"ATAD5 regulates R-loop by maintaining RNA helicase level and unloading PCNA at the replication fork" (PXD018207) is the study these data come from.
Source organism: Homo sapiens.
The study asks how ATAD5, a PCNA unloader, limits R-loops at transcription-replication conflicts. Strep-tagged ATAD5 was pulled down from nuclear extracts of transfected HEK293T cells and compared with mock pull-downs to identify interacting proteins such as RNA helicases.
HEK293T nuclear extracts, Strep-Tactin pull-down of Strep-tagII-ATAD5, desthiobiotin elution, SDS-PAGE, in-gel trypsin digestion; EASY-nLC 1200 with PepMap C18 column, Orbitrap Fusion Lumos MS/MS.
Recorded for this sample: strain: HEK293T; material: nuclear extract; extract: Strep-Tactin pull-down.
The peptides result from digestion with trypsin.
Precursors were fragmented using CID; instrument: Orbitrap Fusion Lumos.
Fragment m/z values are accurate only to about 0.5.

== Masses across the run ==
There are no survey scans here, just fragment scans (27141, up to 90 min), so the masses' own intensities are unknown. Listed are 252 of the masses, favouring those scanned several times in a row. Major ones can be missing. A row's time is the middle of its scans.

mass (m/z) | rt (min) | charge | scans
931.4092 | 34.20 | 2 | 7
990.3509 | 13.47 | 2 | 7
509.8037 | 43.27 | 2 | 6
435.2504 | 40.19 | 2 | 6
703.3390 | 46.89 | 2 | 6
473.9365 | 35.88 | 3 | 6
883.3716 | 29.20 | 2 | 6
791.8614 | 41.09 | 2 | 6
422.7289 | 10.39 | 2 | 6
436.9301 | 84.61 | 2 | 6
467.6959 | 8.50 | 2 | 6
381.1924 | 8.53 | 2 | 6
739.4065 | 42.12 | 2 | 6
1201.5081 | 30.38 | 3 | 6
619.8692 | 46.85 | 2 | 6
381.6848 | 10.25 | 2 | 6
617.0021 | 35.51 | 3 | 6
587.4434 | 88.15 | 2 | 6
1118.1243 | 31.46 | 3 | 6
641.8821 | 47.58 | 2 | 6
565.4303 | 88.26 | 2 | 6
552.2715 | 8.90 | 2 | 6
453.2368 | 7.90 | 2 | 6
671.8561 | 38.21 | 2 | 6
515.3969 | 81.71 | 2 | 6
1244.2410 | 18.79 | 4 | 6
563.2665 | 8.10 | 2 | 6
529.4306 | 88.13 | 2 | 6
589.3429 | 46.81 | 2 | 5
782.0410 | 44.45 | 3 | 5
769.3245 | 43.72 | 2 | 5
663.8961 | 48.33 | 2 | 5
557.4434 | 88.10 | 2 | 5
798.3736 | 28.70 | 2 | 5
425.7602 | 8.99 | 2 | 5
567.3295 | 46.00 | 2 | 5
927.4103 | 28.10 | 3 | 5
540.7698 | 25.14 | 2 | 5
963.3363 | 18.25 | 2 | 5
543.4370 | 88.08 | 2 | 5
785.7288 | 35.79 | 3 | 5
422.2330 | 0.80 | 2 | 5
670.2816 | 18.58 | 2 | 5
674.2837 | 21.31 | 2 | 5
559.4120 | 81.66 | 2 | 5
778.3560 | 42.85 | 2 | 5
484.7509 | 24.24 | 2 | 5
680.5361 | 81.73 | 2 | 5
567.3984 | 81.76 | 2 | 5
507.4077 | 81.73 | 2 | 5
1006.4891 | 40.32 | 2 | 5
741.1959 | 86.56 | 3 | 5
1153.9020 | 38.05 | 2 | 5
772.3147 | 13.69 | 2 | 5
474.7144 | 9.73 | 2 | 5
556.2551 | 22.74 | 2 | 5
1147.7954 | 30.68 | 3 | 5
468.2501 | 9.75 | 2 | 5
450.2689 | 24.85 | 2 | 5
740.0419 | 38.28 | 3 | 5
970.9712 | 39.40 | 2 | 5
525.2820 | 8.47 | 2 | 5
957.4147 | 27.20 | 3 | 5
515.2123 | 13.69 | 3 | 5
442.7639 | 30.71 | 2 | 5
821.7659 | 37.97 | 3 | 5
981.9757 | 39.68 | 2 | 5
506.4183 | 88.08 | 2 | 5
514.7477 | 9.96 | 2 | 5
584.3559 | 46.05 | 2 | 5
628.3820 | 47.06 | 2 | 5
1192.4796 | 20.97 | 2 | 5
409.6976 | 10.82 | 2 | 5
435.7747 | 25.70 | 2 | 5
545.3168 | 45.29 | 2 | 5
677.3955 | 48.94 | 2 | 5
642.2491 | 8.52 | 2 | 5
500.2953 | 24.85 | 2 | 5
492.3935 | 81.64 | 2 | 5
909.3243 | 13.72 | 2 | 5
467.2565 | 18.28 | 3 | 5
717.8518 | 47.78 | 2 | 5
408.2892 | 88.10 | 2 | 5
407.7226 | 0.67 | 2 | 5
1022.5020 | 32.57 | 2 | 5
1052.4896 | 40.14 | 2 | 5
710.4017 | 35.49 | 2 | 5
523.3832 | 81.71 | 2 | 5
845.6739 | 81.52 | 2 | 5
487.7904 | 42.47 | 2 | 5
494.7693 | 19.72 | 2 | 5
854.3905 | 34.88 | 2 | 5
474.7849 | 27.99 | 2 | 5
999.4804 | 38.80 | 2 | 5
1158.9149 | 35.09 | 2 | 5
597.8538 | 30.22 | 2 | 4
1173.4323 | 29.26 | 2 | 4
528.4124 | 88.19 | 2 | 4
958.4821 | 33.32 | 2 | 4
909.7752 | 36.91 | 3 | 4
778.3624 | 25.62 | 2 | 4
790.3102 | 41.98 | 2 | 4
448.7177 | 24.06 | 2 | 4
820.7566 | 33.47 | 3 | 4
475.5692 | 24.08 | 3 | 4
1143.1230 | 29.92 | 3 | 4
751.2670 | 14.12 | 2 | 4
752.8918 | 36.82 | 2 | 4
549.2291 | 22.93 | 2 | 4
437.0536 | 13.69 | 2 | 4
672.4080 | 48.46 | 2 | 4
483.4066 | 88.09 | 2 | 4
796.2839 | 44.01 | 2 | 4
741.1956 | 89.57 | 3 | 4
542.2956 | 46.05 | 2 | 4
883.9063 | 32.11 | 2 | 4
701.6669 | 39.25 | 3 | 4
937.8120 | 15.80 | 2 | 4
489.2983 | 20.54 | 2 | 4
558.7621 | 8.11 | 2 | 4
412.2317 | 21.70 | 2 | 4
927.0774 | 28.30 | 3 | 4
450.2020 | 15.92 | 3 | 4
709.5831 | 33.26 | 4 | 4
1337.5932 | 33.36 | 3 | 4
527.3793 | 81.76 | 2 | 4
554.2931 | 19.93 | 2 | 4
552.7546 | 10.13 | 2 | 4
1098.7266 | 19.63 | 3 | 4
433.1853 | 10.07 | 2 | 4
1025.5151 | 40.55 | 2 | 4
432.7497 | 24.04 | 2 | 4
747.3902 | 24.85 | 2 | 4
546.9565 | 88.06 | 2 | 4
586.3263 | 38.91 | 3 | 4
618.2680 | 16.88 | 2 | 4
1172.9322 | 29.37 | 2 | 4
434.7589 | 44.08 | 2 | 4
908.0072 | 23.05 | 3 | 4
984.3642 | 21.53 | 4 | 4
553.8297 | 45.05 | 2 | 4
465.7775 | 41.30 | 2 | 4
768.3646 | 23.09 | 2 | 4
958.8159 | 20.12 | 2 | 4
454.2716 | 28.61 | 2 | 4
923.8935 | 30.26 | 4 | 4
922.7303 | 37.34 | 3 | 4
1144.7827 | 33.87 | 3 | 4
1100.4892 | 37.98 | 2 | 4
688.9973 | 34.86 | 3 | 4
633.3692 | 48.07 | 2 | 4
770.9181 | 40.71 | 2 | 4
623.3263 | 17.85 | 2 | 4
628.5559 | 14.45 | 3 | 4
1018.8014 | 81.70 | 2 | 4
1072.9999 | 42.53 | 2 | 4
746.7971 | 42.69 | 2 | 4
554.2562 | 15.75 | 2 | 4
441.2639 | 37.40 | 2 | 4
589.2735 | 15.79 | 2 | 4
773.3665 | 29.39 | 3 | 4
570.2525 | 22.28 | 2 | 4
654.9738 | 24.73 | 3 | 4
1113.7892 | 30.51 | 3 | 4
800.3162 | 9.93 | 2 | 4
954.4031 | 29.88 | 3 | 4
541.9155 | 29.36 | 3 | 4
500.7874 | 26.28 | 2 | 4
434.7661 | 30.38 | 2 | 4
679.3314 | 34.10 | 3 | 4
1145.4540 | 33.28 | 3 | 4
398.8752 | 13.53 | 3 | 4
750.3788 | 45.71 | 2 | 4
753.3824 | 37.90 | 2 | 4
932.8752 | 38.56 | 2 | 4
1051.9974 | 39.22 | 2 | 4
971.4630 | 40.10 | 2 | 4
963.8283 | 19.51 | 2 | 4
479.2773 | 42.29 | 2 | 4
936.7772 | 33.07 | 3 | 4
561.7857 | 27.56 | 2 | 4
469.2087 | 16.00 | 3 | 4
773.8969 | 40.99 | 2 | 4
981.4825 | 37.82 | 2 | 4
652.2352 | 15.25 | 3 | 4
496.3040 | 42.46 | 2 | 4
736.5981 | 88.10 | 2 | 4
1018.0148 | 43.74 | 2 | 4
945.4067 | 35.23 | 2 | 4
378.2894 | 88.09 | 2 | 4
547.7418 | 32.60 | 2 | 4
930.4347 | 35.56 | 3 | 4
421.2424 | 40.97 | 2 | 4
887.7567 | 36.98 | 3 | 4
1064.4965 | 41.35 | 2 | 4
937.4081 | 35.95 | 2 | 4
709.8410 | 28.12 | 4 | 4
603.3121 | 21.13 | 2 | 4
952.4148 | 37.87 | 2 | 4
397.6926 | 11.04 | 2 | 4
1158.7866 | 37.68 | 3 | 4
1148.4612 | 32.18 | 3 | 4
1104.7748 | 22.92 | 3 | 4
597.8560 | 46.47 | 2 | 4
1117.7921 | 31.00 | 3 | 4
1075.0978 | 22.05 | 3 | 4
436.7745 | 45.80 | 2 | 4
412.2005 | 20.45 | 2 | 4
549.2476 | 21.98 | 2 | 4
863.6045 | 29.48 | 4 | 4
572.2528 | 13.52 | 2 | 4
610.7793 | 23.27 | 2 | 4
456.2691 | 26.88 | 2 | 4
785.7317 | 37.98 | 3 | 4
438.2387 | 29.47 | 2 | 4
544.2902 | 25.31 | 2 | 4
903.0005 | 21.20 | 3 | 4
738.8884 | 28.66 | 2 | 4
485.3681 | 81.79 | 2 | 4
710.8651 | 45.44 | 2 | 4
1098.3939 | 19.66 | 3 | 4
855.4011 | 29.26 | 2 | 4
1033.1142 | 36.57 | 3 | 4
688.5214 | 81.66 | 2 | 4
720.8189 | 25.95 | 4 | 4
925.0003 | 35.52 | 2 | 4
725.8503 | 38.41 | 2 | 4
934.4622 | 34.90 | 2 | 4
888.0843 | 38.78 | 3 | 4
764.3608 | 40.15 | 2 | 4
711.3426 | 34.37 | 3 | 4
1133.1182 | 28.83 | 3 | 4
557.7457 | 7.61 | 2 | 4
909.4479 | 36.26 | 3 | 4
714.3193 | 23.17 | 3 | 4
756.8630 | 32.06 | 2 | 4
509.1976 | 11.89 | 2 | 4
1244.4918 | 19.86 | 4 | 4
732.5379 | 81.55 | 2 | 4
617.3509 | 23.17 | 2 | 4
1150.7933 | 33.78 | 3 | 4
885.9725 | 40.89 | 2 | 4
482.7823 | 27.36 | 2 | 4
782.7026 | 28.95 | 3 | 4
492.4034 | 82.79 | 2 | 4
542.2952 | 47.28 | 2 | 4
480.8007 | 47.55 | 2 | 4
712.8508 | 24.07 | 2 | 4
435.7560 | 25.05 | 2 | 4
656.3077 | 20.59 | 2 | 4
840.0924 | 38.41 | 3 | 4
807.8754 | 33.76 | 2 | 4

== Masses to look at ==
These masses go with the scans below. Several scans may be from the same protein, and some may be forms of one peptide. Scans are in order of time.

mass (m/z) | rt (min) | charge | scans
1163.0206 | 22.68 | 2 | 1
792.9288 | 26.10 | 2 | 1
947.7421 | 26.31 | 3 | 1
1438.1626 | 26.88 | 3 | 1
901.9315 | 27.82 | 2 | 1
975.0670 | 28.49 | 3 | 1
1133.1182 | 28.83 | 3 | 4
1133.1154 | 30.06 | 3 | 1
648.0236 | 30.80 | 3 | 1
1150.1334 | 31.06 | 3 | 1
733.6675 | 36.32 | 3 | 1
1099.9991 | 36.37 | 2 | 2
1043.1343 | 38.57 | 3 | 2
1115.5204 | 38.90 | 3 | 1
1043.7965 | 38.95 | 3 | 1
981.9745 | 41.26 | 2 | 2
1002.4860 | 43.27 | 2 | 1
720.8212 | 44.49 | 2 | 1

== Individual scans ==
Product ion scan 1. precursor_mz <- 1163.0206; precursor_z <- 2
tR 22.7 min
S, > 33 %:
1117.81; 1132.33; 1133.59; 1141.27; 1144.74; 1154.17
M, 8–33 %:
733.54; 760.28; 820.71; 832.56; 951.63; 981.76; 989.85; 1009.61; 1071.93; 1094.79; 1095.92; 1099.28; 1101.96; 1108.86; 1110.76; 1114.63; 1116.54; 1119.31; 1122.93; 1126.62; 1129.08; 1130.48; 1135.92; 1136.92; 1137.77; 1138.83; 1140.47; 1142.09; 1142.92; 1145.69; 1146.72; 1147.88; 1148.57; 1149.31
Assignments: 733.54 = y6; 832.56 = y7; 1154.17 = prec-18^2
Sequence: VSC(+57.02)HTTC(+57.02)YRPAC(+57.02)VISTC(+57.02)PR (75%); alternatively anything else (25%)
Protein: Keratin-associated protein 4-8 (KRTAP4-8, Q9BYQ9) (or a close relative), a common contaminant, if the peptide is right

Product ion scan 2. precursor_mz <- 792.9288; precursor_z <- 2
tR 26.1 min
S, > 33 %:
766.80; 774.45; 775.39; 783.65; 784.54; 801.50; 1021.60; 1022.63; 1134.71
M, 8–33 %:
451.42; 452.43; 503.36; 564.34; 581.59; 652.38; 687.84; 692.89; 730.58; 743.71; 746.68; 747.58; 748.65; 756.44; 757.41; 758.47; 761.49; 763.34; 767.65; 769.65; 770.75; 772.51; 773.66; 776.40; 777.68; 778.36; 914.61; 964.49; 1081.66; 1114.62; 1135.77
Assignments: 801.50 = y7; 964.49 = y8; 1021.60 = y9; 1134.71 = y10; 692.89 = y12^2; 743.71 = y13^2; 451.42 = b4; 564.34 = b5; 783.65 = prec-18^2; 1022.63 = y9 13C; 1135.77 = y10 13C
Sequence: VTHLLGYPTQNVSR (90%)
Protein: V-set and immunoglobulin domain-containing protein 8 (VSIG8, P0DPA2) (or a close relative)

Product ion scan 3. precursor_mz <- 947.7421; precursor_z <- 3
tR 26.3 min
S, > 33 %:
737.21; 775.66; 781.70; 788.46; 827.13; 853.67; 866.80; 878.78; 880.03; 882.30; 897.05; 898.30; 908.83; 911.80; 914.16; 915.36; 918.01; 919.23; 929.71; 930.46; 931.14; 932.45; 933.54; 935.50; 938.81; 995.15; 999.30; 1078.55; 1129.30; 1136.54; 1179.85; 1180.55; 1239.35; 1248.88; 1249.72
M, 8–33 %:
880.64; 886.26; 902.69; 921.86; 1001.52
Assignments: 788.46 = y6; 1136.54 = y9; 1078.55 = y17^2; 1129.30 = y18^2; 1179.85 = y19^2; 853.67 = b14^2; 897.05 = b15^2
Sequence: VSC(+57.02)HTTC(+57.02)YRPAC(+57.02)VISTC(+57.02)PRPVC(+57.02)C(+57.02) (90%)
Protein: Keratin-associated protein 4-8 (KRTAP4-8, Q9BYQ9) (or a close relative), a common contaminant

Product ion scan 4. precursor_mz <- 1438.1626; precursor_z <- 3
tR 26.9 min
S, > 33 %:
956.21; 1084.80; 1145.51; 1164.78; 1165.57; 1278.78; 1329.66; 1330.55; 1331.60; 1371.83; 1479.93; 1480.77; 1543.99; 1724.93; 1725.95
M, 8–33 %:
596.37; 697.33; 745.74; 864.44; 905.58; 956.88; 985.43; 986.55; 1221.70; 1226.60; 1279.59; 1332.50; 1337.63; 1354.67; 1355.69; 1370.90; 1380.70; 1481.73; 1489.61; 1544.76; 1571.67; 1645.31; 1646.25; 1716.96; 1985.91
Assignments: 596.37 = y4; 697.33 = y5; 985.43 = y7; 1145.51 = y8; 1329.66 = y10; 1489.61 = y11; 745.74 = y11^2; 905.58 = y13^2; 956.21 = y14^2; 1164.78 = y17^2; 1221.70 = y18^2; 1278.78 = y19^2; 1371.83 = y21^2; 1479.93 = y23^2; 1543.99 = y24^2; 1645.31 = y26^2; 1724.93 = y27^2; 864.44 = b8; 1226.60 = b11; 1354.67 = b12; 1571.67 = b14; 1337.63 = b12-17; 986.55 = y7 13C; 1330.55 = y10 13C; 1355.69 = b12 13C
Sequence: VNSC(+57.02)C(+57.02)GSVC(+57.02)SDQGC(+57.02)GQDLC(+57.02)Q(+0.98)ETC(+57.02)C(+57.02)C(+57.02)PSC(+57.02)C(+57.02)QTTC(+57.02)C(+57.02)R (65%); alternatively VNSC(+57.02)C(+57.02)GSVC(+57.02)SDQGC(+57.02)GQDLC(+57.02)QETC(+57.02)C(+57.02)C(+57.02)PSC(+57.02)C(+57.02)Q(+0.98)TTC(+57.02)C(+57.02)R (10%); alternatively VNSC(+57.02)C(+57.02)GSVC(+57.02)SDQGC(+57.02)GQDLC(+57.02)QETC(+57.02)C(+57.02)C(+57.02)PSC(+57.02)C(+57.02)QTTC(+57.02)C(+57.02)R picked at isotope +1 (10%); alternatively anything else (15%)
Protein: Keratin-associated protein 4-8 (KRTAP4-8, Q9BYQ9) (or a close relative), a common contaminant

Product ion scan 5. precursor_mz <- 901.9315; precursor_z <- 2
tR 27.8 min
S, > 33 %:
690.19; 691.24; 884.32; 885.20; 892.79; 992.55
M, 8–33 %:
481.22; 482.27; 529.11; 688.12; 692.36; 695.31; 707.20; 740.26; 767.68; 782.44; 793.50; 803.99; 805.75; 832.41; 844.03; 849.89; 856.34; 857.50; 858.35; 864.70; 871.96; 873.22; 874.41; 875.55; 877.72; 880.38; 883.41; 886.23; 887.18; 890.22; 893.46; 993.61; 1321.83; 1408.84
Assignments: 695.31 = y5; 782.44 = y6; 992.55 = y8; 1321.83 = y12; 1408.84 = y13; 890.22 = b9-18; 793.50 = b14^2 or b8-18; 892.79 = prec-18^2; 993.61 = y8 13C
Sequence: C(+57.02)YASGGSQPLSYKWAK (90%)
Protein: V-set and immunoglobulin domain-containing protein 8 (VSIG8, P0DPA2)

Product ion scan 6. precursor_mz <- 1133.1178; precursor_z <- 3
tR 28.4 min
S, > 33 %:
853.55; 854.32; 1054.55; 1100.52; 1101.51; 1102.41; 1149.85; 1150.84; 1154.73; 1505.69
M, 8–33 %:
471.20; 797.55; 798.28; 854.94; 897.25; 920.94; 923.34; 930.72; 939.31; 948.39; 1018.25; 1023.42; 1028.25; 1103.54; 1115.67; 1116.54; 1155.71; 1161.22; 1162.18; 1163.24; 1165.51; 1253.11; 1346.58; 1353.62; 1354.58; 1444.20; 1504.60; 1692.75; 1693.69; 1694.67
Assignments: 1100.52 = y9; 1353.62 = y11; 1504.60 = y12; 1692.75 = y14; 1165.51 = b9; 853.55 = b14^2; 897.25 = b15^2; 1149.85 = b19^2; 1101.51 = y9 13C; 1354.58 = y11 13C
Sequence: VSC(+57.02)HTTC(+57.02)YRPAC(+57.02)VISTC(+47.98)PRPVC(+57.02)C(+57.02)ASSC(+57.02)C(+57.02) (35%); alternatively anything else (65%)
Protein: Keratin-associated protein 4-8 (KRTAP4-8, Q9BYQ9) (or a close relative), a common contaminant, if the peptide is right

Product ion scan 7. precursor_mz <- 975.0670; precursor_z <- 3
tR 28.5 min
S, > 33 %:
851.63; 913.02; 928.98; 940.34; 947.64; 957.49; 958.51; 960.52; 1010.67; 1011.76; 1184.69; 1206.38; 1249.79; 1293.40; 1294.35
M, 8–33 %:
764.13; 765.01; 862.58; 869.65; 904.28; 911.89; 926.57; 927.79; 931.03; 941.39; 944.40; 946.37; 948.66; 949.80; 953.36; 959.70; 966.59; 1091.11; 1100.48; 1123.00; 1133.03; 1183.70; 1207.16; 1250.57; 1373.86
Assignments: 904.28 = y7; 1100.48 = y9; 851.63 = y14^2; 957.49 = y16^2; 1010.67 = b17^2; 1206.38 = b20^2; 1249.79 = b21^2; 1293.40 = b22^2; 862.58 = b22^3
Sequence: TTC(+57.02)YRPAC(+57.02)VISTC(+57.02)PRPVC(+57.02)C(+57.02)ASSC(+57.02)C(+57.02) (65%); alternatively anything else (35%)
Protein: Keratin-associated protein 4-8 (KRTAP4-8, Q9BYQ9) (or a close relative), a common contaminant, if the peptide is right

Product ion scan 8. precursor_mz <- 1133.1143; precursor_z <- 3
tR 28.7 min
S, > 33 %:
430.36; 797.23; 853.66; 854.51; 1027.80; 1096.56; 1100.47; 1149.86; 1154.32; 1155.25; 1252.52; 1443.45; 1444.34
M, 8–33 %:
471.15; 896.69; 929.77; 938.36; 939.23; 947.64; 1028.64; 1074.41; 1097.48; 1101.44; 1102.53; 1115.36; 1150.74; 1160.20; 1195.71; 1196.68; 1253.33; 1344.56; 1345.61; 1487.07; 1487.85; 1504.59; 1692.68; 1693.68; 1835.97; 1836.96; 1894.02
Assignments: 1344.56 = y11; 1504.59 = y12; 1692.68 = y14; 1100.47 = y27^3; 853.66 = b14^2; 896.69 = b15^2; 1894.02 = b16; 947.64 = b16^2; 1027.80 = b17^2; 1154.32 = b19^2; 1252.52 = b21^2; 1443.45 = b24^2; 1487.07 = b25^2; 797.23 = y20^3 or b13^2; 938.36 = b16-18^2 or y23^3; 1345.61 = y11 13C; 1693.68 = y14 13C
Sequence: VSC(+57.02)HTTC(+57.02)YRPAC(+57.02)VISTC(+57.02)PRPVC(+47.98)C(+57.02)ASSC(+57.02)C(+57.02) (35%); alternatively anything else (65%)
Protein: Keratin-associated protein 4-8 (KRTAP4-8, Q9BYQ9) (or a close relative), a common contaminant, if the peptide is right

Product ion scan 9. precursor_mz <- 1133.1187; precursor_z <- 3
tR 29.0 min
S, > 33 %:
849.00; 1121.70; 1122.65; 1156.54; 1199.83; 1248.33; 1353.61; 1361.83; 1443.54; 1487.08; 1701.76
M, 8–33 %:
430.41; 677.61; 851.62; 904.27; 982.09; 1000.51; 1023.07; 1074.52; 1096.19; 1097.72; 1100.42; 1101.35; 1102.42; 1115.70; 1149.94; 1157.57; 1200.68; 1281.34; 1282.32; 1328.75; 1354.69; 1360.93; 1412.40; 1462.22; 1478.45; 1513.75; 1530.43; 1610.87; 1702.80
Assignments: 904.27 = y7; 1100.42 = y9; 1353.61 = y11; 677.61 = y11^2; 1513.75 = y12; 1701.76 = y14; 851.62 = y14^2; 1121.70 = y19^2; 1199.83 = y20^2; 1281.34 = y21^2; 1360.93 = y22^2; 1462.22 = y24^2; 1000.51 = b8; 1156.54 = b9; 849.00 = b14^2; 1023.07 = b17^2; 1149.94 = b19^2; 1443.54 = b24^2; 1487.08 = b25^2; 1530.43 = b26^2; 1157.57 = b9 13C; 1354.69 = y11 13C; 1702.80 = y14 13C
Sequence: VSC(+47.98)HTTC(+57.02)YRPAC(+57.02)VISTC(+57.02)PRPVC(+57.02)C(+57.02)ASSC(+57.02)C(+57.02) (35%); alternatively anything else (65%)
Protein: Keratin-associated protein 4-8 (KRTAP4-8, Q9BYQ9) (or a close relative), a common contaminant, if the peptide is right

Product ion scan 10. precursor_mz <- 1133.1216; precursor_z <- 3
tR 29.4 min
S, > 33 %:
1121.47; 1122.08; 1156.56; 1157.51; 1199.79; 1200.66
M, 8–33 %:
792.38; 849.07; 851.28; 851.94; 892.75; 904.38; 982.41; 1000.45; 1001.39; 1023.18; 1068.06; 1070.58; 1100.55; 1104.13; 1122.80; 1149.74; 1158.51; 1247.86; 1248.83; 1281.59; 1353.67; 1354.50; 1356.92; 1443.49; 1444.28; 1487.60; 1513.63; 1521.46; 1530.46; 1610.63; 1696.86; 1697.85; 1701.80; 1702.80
Assignments: 904.38 = y7; 1100.55 = y9; 1353.67 = y11; 1513.63 = y12; 1701.80 = y14; 1121.47 = y19^2; 1199.79 = y20^2; 1356.92 = y22^2; 1000.45 = b8; 1156.56 = b9; 792.38 = b13^2; 1696.86 = b14; 849.07 = b14^2; 892.75 = b15^2; 1023.18 = b17^2; 1149.74 = b19^2; 1247.86 = b21^2; 1443.49 = b24^2; 1530.46 = b26^2; 1610.63 = b27^2; 982.41 = b8-18; 1521.46 = b26-18^2; 1001.39 = b8 13C; 1157.51 = b9 13C; 1354.50 = y11 13C; 1697.85 = b14 13C; 1702.80 = y14 13C
Sequence: VSC(+57.02)HTTC(+47.98)YRPAC(+57.02)VISTC(+57.02)PRPVC(+57.02)C(+57.02)ASSC(+57.02)C(+57.02) (35%); alternatively anything else (65%)
Protein: Keratin-associated protein 4-8 (KRTAP4-8, Q9BYQ9) (or a close relative), a common contaminant, if the peptide is right

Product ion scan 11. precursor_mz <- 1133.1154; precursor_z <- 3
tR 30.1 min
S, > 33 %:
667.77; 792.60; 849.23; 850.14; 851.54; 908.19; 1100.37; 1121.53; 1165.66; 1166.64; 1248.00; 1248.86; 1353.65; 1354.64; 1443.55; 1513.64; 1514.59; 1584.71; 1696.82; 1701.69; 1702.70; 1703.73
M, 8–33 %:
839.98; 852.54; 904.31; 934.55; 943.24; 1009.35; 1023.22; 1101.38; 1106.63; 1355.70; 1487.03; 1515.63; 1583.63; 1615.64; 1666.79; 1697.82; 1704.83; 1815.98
Assignments: 904.31 = y7; 1100.37 = y9; 1353.65 = y11; 1513.64 = y12; 1701.69 = y14; 851.54 = y14^2; 908.19 = y15^2; 1009.35 = b8; 1165.66 = b9; 1583.63 = b13; 792.60 = b13^2; 1696.82 = b14; 849.23 = b14^2; 943.24 = b16^2; 1023.22 = b17^2; 1248.00 = b21^2; 1443.55 = b24^2; 1487.03 = b25^2; 839.98 = b14-18^2; 1101.38 = y9 13C; 1166.64 = b9 13C; 1354.64 = y11 13C; 1514.59 = y12 13C; 1697.82 = b14 13C; 1702.70 = y14 13C
Sequence: VSC(+57.02)HTTC(+57.02)YRPAC(+47.98)VISTC(+57.02)PRPVC(+57.02)C(+57.02)ASSC(+57.02)C(+57.02) (35%); alternatively anything else (65%)
Protein: Keratin-associated protein 4-8 (KRTAP4-8, Q9BYQ9) (or a close relative), a common contaminant, if the peptide is right

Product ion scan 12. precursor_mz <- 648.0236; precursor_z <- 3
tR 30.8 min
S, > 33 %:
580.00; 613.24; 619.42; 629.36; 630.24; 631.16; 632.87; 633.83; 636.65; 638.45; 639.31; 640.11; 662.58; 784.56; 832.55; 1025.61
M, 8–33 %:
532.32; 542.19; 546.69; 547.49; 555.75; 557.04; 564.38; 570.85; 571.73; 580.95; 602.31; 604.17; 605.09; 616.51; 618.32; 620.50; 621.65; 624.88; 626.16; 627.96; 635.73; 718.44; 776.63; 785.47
Assignments: 532.32 = y4; 619.42 = y5; 718.44 = y6; 832.55 = y7; 580.00 = y10^2; 564.38 = b5; 555.75 = b10^2; 613.24 = b11^2; 662.58 = b12^2; 784.56 = b7 or b14^2; 620.50 = y5 13C
Sequence: VTHLLGYPTQNVSR(+0.98)SLR (40%); alternatively anything else (60%)
Protein: V-set and immunoglobulin domain-containing protein 8 (VSIG8, P0DPA2) (or a close relative), if the peptide is right

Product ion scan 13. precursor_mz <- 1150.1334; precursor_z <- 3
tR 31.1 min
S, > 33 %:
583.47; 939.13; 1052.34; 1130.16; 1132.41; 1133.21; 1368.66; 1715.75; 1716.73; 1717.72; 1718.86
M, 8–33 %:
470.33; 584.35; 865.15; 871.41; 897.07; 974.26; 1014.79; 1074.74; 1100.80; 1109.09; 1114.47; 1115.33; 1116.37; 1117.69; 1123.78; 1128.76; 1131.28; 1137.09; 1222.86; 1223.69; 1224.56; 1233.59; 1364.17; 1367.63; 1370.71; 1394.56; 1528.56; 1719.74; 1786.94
Assignments: none made
Sequence: no confident match

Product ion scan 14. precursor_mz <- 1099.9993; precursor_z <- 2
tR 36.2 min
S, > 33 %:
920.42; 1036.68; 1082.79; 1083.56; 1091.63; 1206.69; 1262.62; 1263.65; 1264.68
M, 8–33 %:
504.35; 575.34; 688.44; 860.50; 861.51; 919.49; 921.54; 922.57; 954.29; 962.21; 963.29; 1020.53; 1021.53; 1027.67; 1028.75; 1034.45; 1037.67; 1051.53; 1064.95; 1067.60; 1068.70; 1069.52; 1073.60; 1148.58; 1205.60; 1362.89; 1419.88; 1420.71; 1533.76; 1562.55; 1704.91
Assignments: 504.35 = y4; 575.34 = y5; 688.44 = y6; 860.50 = y8; 1020.53 = y9; 1148.58 = y11; 1205.60 = y12; 1262.62 = y13; 1051.53 = b13; 1073.60 = y10-18; 919.49 = b11-18; 920.42 = b11-17; 1034.45 = b13-17; 861.51 = y8 13C; 1021.53 = y9 13C
Sequence: GAFGYGNGGGVGGGAC(+57.02)GDLASEIR (90%)
Protein: V-set and immunoglobulin domain-containing protein 8 (VSIG8, P0DPA2)

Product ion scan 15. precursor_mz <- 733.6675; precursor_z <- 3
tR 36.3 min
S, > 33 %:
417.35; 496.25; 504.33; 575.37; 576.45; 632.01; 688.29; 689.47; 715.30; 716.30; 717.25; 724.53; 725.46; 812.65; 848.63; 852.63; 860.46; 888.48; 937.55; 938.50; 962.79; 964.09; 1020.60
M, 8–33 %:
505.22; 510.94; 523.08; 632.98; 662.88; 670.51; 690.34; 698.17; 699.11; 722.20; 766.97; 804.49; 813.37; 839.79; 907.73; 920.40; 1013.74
The same neutral mass as scan 14, in a different charge state and at about the same time. Shared peaks include scan 14's y4, y5, y6, y8 and y9.
Assignments: 417.35 = y3; 504.33 = y4; 575.37 = y5; 688.29 = y6; 860.46 = y8; 1020.60 = y9; 510.94 = y9^2; 632.01 = y13^2; 766.97 = y17^2; 852.63 = y19^2; 962.79 = y21^2; 496.25 = b5; 724.53 = b8; 937.55 = b11; 699.11 = b17^2; 848.63 = b20^2; 920.40 = b11-17; 670.51 = b16^2 or y6-18; 505.22 = y4 13C; 576.45 = y5 13C; 689.47 = y6 13C
Sequence: GAFGYGNGGGVGGGAC(+57.02)GDLASEIR (90%)
Protein: V-set and immunoglobulin domain-containing protein 8 (VSIG8, P0DPA2)

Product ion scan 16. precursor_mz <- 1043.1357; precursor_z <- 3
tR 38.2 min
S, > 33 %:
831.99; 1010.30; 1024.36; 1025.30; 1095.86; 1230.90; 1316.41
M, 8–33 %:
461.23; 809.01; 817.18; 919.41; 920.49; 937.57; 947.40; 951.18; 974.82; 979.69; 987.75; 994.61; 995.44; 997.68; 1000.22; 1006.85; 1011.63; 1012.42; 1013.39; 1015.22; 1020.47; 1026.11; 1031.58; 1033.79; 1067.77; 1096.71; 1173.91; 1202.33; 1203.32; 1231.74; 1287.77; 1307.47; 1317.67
Assignments: none made
Sequence: none found

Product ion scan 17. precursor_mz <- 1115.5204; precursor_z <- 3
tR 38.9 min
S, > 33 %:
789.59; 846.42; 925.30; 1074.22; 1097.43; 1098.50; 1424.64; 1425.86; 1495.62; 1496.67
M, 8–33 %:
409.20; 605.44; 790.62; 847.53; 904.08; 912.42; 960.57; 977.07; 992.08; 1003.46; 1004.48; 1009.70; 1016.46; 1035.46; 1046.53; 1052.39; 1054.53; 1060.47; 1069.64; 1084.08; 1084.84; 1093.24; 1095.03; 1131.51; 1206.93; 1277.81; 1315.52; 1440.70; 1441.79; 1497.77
Assignments: 409.20 = y3; 605.44 = y5; 789.59 = y7; 846.42 = y8; 1046.53 = y10; 1277.81 = y12; 925.30 = y18^2; 960.57 = y19^2; 1052.39 = y21^2; 1424.64 = b14; 1495.62 = b15; 1069.64 = b22^2; 1093.24 = y22-18^2; 1060.47 = b22-18^2; 790.62 = y7 13C; 847.53 = y8 13C; 1496.67 = b15 13C
Sequence: YAPPPC(+57.02)GGPEDVALAPC(+57.02)TAAAAC(+57.02)EAGPSPVYVK picked at isotope +1 (90%)
Protein: V-set and immunoglobulin domain-containing protein 8 (VSIG8, P0DPA2) (or a close relative)

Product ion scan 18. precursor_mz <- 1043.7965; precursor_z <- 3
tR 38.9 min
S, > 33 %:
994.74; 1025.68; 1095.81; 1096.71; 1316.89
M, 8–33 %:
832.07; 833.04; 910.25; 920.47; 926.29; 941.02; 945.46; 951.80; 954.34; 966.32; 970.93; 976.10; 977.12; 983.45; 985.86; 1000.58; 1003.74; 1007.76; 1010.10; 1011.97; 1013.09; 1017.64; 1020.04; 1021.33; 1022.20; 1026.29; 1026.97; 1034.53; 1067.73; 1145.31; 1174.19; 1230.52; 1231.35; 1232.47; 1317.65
Assignments: 1010.10 = y19^2; 1095.81 = y22^2; 1145.31 = y23^2; 1230.52 = y26^2; 1316.89 = y28^2; 920.47 = b11-18; 1034.53 = b13-18
Sequence: GAFGYGN(+0.98)GGGVGGGAC(+57.02)GDLASEIREDAVAPGC(+57.02)K picked at isotope +2 (50%); alternatively anything else (50%)
Protein: V-set and immunoglobulin domain-containing protein 8 (VSIG8, P0DPA2), if the peptide is right

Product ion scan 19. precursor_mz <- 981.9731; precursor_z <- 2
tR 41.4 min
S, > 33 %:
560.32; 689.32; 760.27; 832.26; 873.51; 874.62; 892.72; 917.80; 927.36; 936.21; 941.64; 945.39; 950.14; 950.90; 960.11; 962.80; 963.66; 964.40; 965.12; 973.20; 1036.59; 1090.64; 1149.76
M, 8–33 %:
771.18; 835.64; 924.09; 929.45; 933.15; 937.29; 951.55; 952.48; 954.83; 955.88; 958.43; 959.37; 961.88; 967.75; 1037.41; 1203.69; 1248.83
Assignments: 560.32 = y5; 689.32 = y6; 760.27 = y7; 873.51 = y8; 1036.59 = y9; 1149.76 = y10; 1248.83 = y11; 927.36 = b9; 1090.64 = b10; 1203.69 = b11; 973.20 = prec-18^2; 874.62 = y8 13C; 1037.41 = y9 13C
Sequence: IN(+0.98)GDGQEVLYLAEGDNVR (75%); alternatively INGDGQ(+0.98)EVLYLAEGDNVR (15%)
Protein: V-set and immunoglobulin domain-containing protein 8 (VSIG8, P0DPA2)

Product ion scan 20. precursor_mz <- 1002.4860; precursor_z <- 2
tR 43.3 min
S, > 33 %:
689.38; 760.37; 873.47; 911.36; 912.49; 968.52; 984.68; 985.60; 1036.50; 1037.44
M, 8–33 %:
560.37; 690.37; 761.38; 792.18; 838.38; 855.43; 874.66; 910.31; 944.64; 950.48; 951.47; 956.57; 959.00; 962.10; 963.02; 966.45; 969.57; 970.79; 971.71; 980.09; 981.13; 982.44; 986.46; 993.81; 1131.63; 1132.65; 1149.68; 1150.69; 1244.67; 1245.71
Assignments: 560.37 = y5; 689.38 = y6; 760.37 = y7; 873.47 = y8; 1036.50 = y9; 1149.68 = y10; 855.43 = b8; 968.52 = b9; 1131.63 = b10; 1244.67 = b11; 838.38 = b8-17; 950.48 = b9-18; 951.47 = b9-17; 993.81 = prec-18^2; 690.37 = y6 13C; 761.38 = y7 13C; 874.66 = y8 13C; 969.57 = b9 13C; 1037.44 = y9 13C; 1245.71 = b11 13C
Sequence: (+42.01)-INGDGQEVLYLAEGDNVR (30%); alternatively anything else (70%)
Protein: V-set and immunoglobulin domain-containing protein 8 (VSIG8, P0DPA2), if the peptide is right

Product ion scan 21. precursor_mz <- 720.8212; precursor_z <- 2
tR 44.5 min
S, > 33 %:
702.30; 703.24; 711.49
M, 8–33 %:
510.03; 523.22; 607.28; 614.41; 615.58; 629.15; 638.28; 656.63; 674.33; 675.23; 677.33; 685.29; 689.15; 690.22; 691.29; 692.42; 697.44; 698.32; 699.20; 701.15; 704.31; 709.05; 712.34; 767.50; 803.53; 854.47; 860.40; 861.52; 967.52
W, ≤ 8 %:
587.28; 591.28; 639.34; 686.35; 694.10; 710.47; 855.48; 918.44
Assignments: 523.22 = y4; 638.28 = y5; 591.28 = b5; 690.22 = b6; 803.53 = b7; 918.44 = b8; 711.49 = prec-18^2; 639.34 = y5 13C
Sequence: LGC(+57.02)PYVLDPEDY (65%); alternatively anything else (35%)
Protein: V-set and immunoglobulin domain-containing protein 8 (VSIG8, P0DPA2), if the peptide is right

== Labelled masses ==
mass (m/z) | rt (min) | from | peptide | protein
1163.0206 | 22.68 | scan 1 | VSC(+57.02)HTTC(+57.02)YRPAC(+57.02)VISTC(+57.02)PR (uncertain) | KRTAP4-8 (or a close relative), a contaminant, if the peptide is right
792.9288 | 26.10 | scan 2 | VTHLLGYPTQNVSR | VSIG8 (or a close relative)
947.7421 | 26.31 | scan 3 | VSC(+57.02)HTTC(+57.02)YRPAC(+57.02)VISTC(+57.02)PRPVC(+57.02)C(+57.02) | KRTAP4-8 (or a close relative), a contaminant
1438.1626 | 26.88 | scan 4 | VNSC(+57.02)C(+57.02)GSVC(+57.02)SDQGC(+57.02)GQDLC(+57.02)Q(+0.98)ETC(+57.02)C(+57.02)C(+57.02)PSC(+57.02)C(+57.02)QTTC(+57.02)C(+57.02)R (modification uncertain) | KRTAP4-8 (or a close relative), a contaminant
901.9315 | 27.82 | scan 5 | C(+57.02)YASGGSQPLSYKWAK | VSIG8
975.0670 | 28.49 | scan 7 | TTC(+57.02)YRPAC(+57.02)VISTC(+57.02)PRPVC(+57.02)C(+57.02)ASSC(+57.02)C(+57.02) (uncertain) | KRTAP4-8 (or a close relative), a contaminant, if the peptide is right
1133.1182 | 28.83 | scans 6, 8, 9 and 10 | VSC(+47.98)HTTC(+57.02)YRPAC(+57.02)VISTC(+57.02)PRPVC(+57.02)C(+57.02)ASSC(+57.02)C(+57.02) (only a guess) | KRTAP4-8 (or a close relative), a contaminant, if the peptide is right
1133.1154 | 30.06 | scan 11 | VSC(+57.02)HTTC(+57.02)YRPAC(+47.98)VISTC(+57.02)PRPVC(+57.02)C(+57.02)ASSC(+57.02)C(+57.02) (only a guess) | KRTAP4-8 (or a close relative), a contaminant, if the peptide is right
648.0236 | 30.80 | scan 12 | VTHLLGYPTQNVSR(+0.98)SLR (only a guess) | VSIG8 (or a close relative), if the peptide is right
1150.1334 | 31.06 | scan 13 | unknown | -
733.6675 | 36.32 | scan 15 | GAFGYGNGGGVGGGAC(+57.02)GDLASEIR | VSIG8
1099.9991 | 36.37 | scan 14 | GAFGYGNGGGVGGGAC(+57.02)GDLASEIR | VSIG8
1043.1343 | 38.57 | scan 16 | unknown | -
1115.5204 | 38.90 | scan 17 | YAPPPC(+57.02)GGPEDVALAPC(+57.02)TAAAAC(+57.02)EAGPSPVYVK picked at isotope +1 | VSIG8 (or a close relative)
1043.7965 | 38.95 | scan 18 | GAFGYGN(+0.98)GGGVGGGAC(+57.02)GDLASEIREDAVAPGC(+57.02)K picked at isotope +2 (only a guess) | VSIG8, if the peptide is right
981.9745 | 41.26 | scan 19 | IN(+0.98)GDGQEVLYLAEGDNVR (site uncertain) | VSIG8
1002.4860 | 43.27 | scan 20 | (+42.01)-INGDGQEVLYLAEGDNVR (only a guess) | VSIG8, if the peptide is right
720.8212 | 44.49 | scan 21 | LGC(+57.02)PYVLDPEDY (uncertain) | VSIG8, if the peptide is right

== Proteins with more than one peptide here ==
- Scans 2, 5, 14, 15, 17 and 19: 5 peptides of V-set and immunoglobulin domain-containing protein 8 (VSIG8, P0DPA2). These scans cover residues 24-41, 167-182, 301-324, 341-354 and 360-392 of its 414 residues. 2 of the peptides could also come from a close relative. Scans 12, 18, 20 and 21 may belong here too.
- Scans 3 and 4: 2 peptides of Keratin-associated protein 4-8 (KRTAP4-8, Q9BYQ9), a common contaminant. These scans cover residues 2-36 and 158-180 of its 185 residues. Scans 1, 6, 7, 8, 9, 10 and 11 may belong here too.